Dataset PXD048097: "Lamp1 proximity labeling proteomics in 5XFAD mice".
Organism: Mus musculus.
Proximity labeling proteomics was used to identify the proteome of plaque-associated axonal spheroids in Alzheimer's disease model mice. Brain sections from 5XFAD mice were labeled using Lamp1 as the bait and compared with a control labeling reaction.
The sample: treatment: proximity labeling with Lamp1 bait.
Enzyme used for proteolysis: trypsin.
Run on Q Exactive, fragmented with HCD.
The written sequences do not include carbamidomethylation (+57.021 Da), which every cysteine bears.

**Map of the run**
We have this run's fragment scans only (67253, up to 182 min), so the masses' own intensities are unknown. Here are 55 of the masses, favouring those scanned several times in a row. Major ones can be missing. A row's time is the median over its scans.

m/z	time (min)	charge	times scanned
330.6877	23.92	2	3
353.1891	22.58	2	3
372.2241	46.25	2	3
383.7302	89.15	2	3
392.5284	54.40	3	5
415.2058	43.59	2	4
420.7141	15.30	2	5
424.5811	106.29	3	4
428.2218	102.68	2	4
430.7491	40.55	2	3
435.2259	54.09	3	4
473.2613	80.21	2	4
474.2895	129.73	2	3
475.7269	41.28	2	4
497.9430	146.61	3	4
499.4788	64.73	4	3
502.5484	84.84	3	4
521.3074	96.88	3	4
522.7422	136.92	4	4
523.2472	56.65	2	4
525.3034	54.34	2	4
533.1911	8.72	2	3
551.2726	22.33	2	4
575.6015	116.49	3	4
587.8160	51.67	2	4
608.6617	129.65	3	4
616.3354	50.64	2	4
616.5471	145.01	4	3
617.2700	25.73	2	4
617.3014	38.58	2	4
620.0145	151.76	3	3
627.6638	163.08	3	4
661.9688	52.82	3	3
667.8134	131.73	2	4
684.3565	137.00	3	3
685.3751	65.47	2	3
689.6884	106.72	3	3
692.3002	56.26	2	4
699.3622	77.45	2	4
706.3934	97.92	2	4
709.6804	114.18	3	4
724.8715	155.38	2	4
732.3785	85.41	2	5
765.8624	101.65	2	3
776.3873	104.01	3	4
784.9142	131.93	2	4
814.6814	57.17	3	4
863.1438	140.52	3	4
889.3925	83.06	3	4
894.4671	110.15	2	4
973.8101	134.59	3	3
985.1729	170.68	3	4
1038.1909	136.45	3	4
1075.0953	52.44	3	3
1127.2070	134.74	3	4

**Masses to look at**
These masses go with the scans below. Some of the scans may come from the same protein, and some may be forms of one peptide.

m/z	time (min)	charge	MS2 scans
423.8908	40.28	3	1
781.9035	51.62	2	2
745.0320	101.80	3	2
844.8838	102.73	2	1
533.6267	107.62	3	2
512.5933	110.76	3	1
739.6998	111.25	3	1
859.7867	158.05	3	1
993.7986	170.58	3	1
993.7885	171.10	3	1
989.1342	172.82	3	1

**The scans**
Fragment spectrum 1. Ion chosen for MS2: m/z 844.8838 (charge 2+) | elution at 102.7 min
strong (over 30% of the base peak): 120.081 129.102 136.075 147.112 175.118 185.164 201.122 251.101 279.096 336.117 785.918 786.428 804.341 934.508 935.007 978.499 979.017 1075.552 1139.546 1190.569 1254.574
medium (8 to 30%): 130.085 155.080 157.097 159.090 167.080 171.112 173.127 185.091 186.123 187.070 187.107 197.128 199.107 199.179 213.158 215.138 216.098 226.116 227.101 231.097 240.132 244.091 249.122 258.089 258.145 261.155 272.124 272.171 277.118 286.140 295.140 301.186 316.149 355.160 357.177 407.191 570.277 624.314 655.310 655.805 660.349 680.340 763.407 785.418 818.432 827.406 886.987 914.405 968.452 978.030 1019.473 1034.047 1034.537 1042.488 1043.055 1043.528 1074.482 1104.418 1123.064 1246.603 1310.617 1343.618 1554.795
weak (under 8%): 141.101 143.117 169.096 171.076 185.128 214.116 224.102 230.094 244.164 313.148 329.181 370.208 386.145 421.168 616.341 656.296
Putative IDs:
#1 DYGVDPSQFSGTLM(ox)R (prob. 99%)
Protein: Protein phosphatase PTC7 homolog (Pptc7, Q6NVE9)
Ion assignments: {"336.117": "b3", "1075.552": "y10-CH4SO", "251.101": "a2", "1139.546": "y10", "279.096": "b2", "136.075": "imm. Y", "175.118": "y1", "1190.569": "y11-CH4SO", "120.081": "imm. F", "978.499": "y9-CH4SO", "1254.574": "y11", "680.340": "y6", "827.406": "y7", "763.407": "y7-CH4SO", "295.140": "internal-PSQ-H2O", "1042.488": "y9", "272.124": "internal-GVD", "570.277": "y10²⁺", "313.148": "internal-PSQ", "616.341": "y6-CH4SO"}

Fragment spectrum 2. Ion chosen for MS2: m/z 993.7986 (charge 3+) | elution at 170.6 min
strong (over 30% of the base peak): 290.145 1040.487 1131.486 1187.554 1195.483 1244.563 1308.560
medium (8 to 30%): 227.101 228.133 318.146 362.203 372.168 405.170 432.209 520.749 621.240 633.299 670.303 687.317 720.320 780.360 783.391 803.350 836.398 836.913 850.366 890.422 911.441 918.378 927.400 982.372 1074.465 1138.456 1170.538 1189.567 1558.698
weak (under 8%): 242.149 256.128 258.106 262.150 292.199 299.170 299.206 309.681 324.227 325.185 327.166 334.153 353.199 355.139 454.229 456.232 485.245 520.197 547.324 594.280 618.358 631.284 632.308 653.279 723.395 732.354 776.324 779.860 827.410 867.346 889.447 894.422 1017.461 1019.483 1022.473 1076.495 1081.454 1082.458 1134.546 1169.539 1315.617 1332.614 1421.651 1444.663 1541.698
Putative IDs:
#1 LPESENLQEFWANLIGGVDM(ox)VTDDDR (prob. 90%)
#2 PLESENLQEFWANLIGGVDM(ox)VTDDDR (prob. 10%)
The order of two neighbouring residues is in doubt.
Protein: Fatty acid synthase (Fasn, P19096)
Ion assignments (best match): {"1195.483": "y11", "1131.486": "y11-CH4SO", "1187.554": "b10", "1040.487": "b9", "1308.560": "y12", "1244.563": "y12-CH4SO", "290.145": "y2", "982.372": "y8", "1074.465": "y10-CH4SO", "621.240": "y5", "1138.456": "y10", "918.378": "y8-CH4SO", "405.170": "y3", "803.350": "y7-CH4SO", "720.320": "y6", "670.303": "b6", "783.391": "b7", "1558.698": "b13", "1170.538": "b10-NH3", "911.441": "b8", "228.133": "internal-NL", "227.101": "internal-PE", "867.346": "y7", "520.197": "y4", "1022.473": "b9-H2O", "1444.663": "b12", "485.245": "internal-WANL", "299.170": "internal-ANL", "1169.539": "b10-H2O", "1541.698": "b13-NH3", "894.422": "b8-NH3", "1421.651": "y13", "1082.458": "y9 13C", "1081.454": "y9", "334.153": "internal-FW", "258.106": "internal-QE", "653.279": "b6-NH3", "242.149": "internal-LQ"}

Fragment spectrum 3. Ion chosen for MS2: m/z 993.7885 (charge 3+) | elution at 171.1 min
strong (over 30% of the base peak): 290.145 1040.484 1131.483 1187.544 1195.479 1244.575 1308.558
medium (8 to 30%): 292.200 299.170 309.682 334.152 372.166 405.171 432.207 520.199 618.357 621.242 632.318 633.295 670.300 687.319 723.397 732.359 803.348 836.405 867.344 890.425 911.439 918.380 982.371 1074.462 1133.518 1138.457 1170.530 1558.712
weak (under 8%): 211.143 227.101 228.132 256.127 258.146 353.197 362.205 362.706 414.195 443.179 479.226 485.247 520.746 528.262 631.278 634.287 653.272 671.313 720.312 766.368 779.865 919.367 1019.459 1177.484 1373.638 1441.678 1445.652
Same precursor as scan 2. The peaks in common include scan 2's y4, y5, y6, y7, y8, y10, y11 and y12.
Putative IDs:
#1 LPESENLQEFWANLIGGVDM(ox)VTDDDR (prob. 90%)
Protein: Fatty acid synthase (Fasn, P19096)
Ion assignments: {"1195.479": "y11", "1131.483": "y11-CH4SO", "1187.544": "b10", "1040.484": "b9", "1308.558": "y12", "290.145": "y2", "1244.575": "y12-CH4SO", "621.242": "y5", "1138.457": "y10", "982.371": "y8", "405.171": "y3", "803.348": "y7-CH4SO", "1074.462": "y10-CH4SO", "911.439": "b8", "1170.530": "b10-NH3", "867.344": "y7", "299.170": "internal-ANL", "372.166": "internal-WAN", "334.152": "internal-FW", "670.300": "b6", "520.199": "y4", "1558.712": "b13", "228.132": "internal-NL", "1373.638": "b11", "1177.484": "y11-H2O", "227.101": "internal-PE", "653.272": "b6-NH3", "766.368": "b7-NH3", "211.143": "b2", "485.247": "internal-WANL", "720.312": "y6"}

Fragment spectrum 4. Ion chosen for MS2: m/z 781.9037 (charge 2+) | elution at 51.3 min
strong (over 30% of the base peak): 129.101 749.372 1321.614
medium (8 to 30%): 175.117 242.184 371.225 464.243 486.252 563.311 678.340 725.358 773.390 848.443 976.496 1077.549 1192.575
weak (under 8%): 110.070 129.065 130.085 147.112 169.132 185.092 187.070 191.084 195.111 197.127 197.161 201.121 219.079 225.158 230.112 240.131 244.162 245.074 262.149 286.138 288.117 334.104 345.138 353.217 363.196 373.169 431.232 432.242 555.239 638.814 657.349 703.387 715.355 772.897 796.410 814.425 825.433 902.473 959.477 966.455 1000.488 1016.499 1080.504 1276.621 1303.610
Putative IDs:
#1 LKEDTQVADVTTSR (prob. 99%)
Protein: Fatty acid synthase (Fasn, P19096)
Ion assignments: {"1321.614": "y12", "749.372": "y7", "563.311": "y5", "848.443": "y8", "1192.575": "y11", "1077.549": "y10", "242.184": "b2", "976.496": "y9", "725.358": "y13²⁺", "371.225": "b3", "678.340": "y6", "464.243": "y4", "486.252": "b4", "175.117": "y1", "773.390": "parent-NH3²⁺", "1303.610": "y12-H2O", "715.355": "b6", "286.138": "internal-VAD", "225.158": "b2-NH3", "262.149": "y2", "187.070": "internal-AD", "1000.488": "b9", "814.425": "b7", "772.897": "parent-H2O²⁺", "373.169": "internal-KED", "363.196": "y3", "245.074": "internal-ED", "796.410": "b7-H2O", "345.138": "internal-DTQ", "959.477": "y9-NH3", "201.121": "internal-VT", "353.217": "b3-H2O", "230.112": "internal-TQ"}

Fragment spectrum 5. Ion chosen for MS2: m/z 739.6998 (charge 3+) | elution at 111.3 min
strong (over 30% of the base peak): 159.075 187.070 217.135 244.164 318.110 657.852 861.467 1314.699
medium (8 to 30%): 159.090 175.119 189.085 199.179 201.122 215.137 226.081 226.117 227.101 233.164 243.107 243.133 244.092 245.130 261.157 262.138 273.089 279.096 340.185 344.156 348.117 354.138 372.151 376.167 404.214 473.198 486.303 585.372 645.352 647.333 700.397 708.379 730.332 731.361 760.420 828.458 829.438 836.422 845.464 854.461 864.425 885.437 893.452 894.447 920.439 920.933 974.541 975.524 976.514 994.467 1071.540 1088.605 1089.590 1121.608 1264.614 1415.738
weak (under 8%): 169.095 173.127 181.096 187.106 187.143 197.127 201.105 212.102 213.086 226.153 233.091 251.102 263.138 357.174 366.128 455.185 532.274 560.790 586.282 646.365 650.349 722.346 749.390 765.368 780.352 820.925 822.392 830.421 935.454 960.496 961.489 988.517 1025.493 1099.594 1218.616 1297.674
Putative IDs:
#1 DAMLENQTPELFQDVNKPK (prob. 99%)
Protein: Fatty acid synthase (Fasn, P19096)
Ion assignments: {"1314.699": "y11", "318.110": "b3", "187.070": "b2", "244.164": "y2", "159.075": "a2", "657.852": "y11²⁺", "828.458": "y7", "975.524": "y8", "829.438": "y14²⁺", "708.379": "y12²⁺", "1415.738": "y12", "1088.605": "y9", "344.156": "internal-NQT", "486.303": "y4", "340.185": "internal-PEL", "885.437": "y15-NH3²⁺", "585.372": "y5", "372.151": "internal-ENQ", "700.397": "y6", "473.198": "internal-ENQT", "354.138": "internal-ENQ-H2O", "226.153": "y2-H2O", "1297.674": "y11-NH3", "357.174": "internal-LEN", "820.925": "y14-NH3²⁺"}

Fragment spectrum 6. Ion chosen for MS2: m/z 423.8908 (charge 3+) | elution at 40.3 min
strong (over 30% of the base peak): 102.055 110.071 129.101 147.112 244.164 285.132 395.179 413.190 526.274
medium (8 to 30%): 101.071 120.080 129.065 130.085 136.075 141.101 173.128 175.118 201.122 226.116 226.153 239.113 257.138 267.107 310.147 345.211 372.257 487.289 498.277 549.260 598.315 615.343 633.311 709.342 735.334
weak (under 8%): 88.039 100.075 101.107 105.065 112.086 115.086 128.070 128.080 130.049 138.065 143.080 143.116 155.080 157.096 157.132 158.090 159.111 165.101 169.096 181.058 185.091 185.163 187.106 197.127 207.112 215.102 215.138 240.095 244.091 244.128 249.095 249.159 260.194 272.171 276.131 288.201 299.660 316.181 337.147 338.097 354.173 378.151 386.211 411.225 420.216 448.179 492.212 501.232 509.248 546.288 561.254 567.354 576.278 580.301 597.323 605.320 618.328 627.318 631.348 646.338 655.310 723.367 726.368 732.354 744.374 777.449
Putative IDs:
#1 HFQLEQDKPK (prob. 99%)
Protein: Fatty acid synthase (Fasn, P19096)
Ion assignments: {"129.101": "y1-H2O", "110.071": "imm. H", "395.179": "b3-H2O", "102.055": "imm. E", "413.190": "b3", "244.164": "y2", "285.132": "b2", "147.112": "y1", "526.274": "b4", "120.080": "imm. F", "101.071": "imm. Q", "598.315": "y5-NH3", "130.085": "y1-NH3", "226.153": "y2-H2O", "615.343": "y5", "498.277": "a4", "257.138": "a2", "372.257": "y3", "244.128": "internal-DK", "655.310": "b5", "726.368": "y6-H2O", "276.131": "internal-FQ", "101.107": "imm. K", "627.318": "a5", "244.091": "internal-QD", "509.248": "b4-NH3", "299.660": "y5-NH3²⁺", "88.039": "imm. D"}

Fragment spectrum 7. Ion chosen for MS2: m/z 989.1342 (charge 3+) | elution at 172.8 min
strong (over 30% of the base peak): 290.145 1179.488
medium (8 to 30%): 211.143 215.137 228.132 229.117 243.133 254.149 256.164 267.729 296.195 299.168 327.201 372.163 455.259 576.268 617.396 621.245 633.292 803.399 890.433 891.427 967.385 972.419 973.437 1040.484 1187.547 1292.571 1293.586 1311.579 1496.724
Putative IDs:
#1 LPESENLQEFWANLIGGVDMVTDDDR isolated at M+2 (prob. 90%)
Protein: Fatty acid synthase (Fasn, P19096)
Ion assignments: {"1179.488": "y11", "290.145": "y2", "1187.547": "b10", "1040.484": "b9", "621.245": "y5", "211.143": "b2", "1292.571": "y12", "327.201": "internal-IGGV", "299.168": "internal-ANL", "372.163": "internal-WAN", "228.132": "internal-IGG"}

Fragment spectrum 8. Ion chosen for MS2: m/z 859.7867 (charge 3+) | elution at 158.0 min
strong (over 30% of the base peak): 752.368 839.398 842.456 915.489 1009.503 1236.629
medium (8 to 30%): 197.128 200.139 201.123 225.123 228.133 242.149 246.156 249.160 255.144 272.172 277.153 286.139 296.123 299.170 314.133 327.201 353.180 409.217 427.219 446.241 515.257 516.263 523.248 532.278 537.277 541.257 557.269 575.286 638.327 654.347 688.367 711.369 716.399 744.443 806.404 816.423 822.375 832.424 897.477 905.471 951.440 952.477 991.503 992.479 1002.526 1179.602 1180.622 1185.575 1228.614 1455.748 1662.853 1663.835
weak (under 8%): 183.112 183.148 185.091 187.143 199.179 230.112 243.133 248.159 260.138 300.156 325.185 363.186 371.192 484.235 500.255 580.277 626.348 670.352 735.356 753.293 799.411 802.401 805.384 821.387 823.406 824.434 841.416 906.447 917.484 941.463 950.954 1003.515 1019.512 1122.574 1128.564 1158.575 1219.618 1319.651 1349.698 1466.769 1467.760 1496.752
Putative IDs:
#1 ELGAFGLQVPSELGGLGLSNTQYAR (prob. 90%)
Protein: Very long-chain specific acyl-CoA dehydrogenase, mitochondrial (Acadvl, P50544)
Ion assignments: {"1009.503": "y9", "839.398": "y7", "915.489": "b9", "1236.629": "y12", "752.368": "y6", "952.477": "y8", "228.133": "internal-QV", "242.149": "internal-LQ", "816.423": "b8", "557.269": "b6-H2O", "897.477": "b9-H2O", "1179.602": "y11", "541.257": "internal-PSELGG", "638.327": "y5", "314.133": "internal-PSE", "296.123": "internal-PSE-H2O", "992.479": "y9-NH3", "822.375": "y7-NH3", "409.217": "y3", "246.156": "y2", "1228.614": "b12", "197.128": "internal-VP", "225.123": "b2-H2O", "991.503": "y9-H2O", "200.139": "internal-QV-CO", "688.367": "b7", "1455.748": "b15", "427.219": "internal-PSEL", "1662.853": "y16", "353.180": "b4-H2O", "299.170": "internal-GLQ", "575.286": "b6", "446.241": "internal-FGLQ", "201.123": "internal-LS", "537.277": "y4", "823.406": "y16-NH3²⁺", "185.091": "internal-PS", "243.133": "b2", "1122.574": "y10", "500.255": "b5-H2O", "183.112": "internal-LS-H2O", "821.387": "y7-H2O", "1349.698": "y13", "1219.618": "y12-NH3", "670.352": "b7-H2O", "799.411": "b8-NH3", "300.156": "b3", "325.185": "internal-QVP", "230.112": "internal-TQ", "371.192": "b4", "484.235": "internal-PSELG"}

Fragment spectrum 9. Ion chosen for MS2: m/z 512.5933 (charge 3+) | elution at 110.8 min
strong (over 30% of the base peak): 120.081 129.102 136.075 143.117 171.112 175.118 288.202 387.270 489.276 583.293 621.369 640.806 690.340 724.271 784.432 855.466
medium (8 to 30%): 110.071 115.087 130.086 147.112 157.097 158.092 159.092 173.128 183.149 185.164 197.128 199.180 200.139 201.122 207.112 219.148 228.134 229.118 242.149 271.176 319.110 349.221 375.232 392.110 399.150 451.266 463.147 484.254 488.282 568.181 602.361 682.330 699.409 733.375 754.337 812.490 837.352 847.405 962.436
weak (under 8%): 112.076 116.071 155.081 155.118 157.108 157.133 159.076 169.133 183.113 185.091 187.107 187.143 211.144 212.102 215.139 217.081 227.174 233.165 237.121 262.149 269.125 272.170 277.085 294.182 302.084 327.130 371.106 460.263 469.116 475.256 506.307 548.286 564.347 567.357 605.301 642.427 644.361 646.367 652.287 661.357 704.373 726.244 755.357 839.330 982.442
Putative IDs: unidentified

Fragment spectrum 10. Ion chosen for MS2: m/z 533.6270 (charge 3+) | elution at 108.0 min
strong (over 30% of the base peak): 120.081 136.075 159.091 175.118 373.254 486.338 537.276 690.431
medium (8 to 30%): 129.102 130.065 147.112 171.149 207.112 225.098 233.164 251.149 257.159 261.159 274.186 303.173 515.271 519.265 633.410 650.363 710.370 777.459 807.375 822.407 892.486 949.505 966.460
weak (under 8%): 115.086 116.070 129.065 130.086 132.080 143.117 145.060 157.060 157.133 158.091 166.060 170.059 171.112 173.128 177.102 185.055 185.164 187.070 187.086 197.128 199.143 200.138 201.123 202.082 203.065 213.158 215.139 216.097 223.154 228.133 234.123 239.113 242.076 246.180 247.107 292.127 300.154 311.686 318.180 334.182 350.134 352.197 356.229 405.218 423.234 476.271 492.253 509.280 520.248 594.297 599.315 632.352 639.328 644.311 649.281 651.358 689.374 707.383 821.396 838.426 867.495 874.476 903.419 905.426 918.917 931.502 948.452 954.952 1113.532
Putative IDs:
#1 LHTANLGDSGFLVVR (prob. 99%)
Protein: Protein phosphatase PTC7 homolog (Pptc7, Q6NVE9)
Ion assignments: {"120.081": "imm. F", "486.338": "y4", "373.254": "y3", "690.431": "y6", "537.276": "b5", "175.118": "y1", "633.410": "y5", "777.459": "y7", "251.149": "b2", "233.164": "internal-FL-CO", "274.186": "y2", "892.486": "y8", "949.505": "y9", "261.159": "internal-FL", "822.407": "b8", "650.363": "b6", "519.265": "b5-H2O", "171.149": "internal-VV-CO", "966.460": "b10", "257.159": "y2-NH3", "171.112": "internal-LG", "352.197": "b3", "520.248": "b5-NH3", "185.164": "internal-LV-CO", "948.452": "b10-H2O", "143.117": "internal-LG-CO", "292.127": "internal-SGF", "707.383": "b7", "509.280": "a5", "931.502": "y9-H2O", "199.143": "internal-VV", "158.091": "y1-NH3", "223.154": "a2", "239.113": "internal-HT", "213.158": "internal-LV", "356.229": "y3-NH3", "689.374": "b7-H2O", "318.180": "internal-GFL", "632.352": "b6-H2O", "334.182": "b3-H2O", "423.234": "b4", "1113.532": "b11", "203.065": "internal-DS", "874.476": "y8-H2O", "228.133": "internal-NL", "200.138": "internal-NL-CO", "145.060": "internal-SG", "185.055": "internal-DS-H2O"}

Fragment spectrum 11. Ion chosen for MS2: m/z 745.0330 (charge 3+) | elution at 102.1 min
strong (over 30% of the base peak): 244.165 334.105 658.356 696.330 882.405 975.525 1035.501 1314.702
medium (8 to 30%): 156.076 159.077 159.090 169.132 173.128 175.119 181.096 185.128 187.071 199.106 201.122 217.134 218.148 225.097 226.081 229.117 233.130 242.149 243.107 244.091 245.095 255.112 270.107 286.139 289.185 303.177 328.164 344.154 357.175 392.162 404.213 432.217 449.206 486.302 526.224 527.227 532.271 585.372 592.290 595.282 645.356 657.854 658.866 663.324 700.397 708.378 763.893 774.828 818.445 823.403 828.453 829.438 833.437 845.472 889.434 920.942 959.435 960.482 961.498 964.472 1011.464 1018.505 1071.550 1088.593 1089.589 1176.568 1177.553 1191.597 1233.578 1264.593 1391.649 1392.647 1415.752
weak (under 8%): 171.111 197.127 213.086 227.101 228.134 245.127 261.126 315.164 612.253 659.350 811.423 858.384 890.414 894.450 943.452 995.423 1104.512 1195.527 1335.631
Against scan 5, this peptide measures about 16.00 Da heavier. The peaks in common include scan 5's y5, y6, y7, y8, y11, y11²⁺, y12 and y12²⁺. Shifted by that mass: that scan's b3 to 334.105.
Putative IDs:
#1 DAM(ox)LENQTPELFQDVNKPK (prob. 99%)
Protein: Fatty acid synthase (Fasn, P19096)
Ion assignments: {"1314.702": "y11", "334.105": "b3", "658.356": "y11²⁺ 13C", "975.525": "y8", "244.165": "y2", "657.854": "y11²⁺", "828.453": "y7", "187.071": "b2", "159.077": "a2", "357.175": "internal-LEN", "270.107": "b3-CH4SO", "700.397": "y6", "708.378": "y12²⁺", "344.154": "internal-NQT", "486.302": "y4", "585.372": "y5", "1415.752": "y12", "763.893": "y13-NH3²⁺", "811.423": "y7-NH3"}
Probably co-isolated: TVNDLEDSYGQQWTYEQR, 3+, precursor 744.66. Ions: y1 175.119, b2 201.122, y2 303.177, b3 315.164, y3 432.217, y4 595.282, y5 696.330, y6 882.405

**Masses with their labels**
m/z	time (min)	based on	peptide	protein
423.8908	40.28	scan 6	HFQLEQDKPK	Fasn
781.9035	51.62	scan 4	LKEDTQVADVTTSR	Fasn
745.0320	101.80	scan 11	DAM(ox)LENQTPELFQDVNKPK	Fasn
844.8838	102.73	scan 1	DYGVDPSQFSGTLM(ox)R	Pptc7
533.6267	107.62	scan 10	LHTANLGDSGFLVVR	Pptc7
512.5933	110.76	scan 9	unknown	-
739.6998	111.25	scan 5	DAMLENQTPELFQDVNKPK	Fasn
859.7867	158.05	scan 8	ELGAFGLQVPSELGGLGLSNTQYAR	Acadvl
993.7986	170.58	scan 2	LPESENLQEFWANLIGGVDM(ox)VTDDDR	Fasn
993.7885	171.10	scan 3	LPESENLQEFWANLIGGVDM(ox)VTDDDR	Fasn
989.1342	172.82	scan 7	LPESENLQEFWANLIGGVDMVTDDDR isolated at M+2	Fasn

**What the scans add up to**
- Scans 1 and 10: 2 peptides of Protein phosphatase PTC7 homolog (Pptc7, Q6NVE9). These scans cover residues 91-105 and 157-171 of its 310 residues.
- Scans 2, 3, 4, 5, 6, 7 and 11: 4 peptides of Fatty acid synthase (Fasn, P19096). These scans cover residues 13-38, 1070-1083, 1509-1518 and 1970-1988 of its 2504 residues.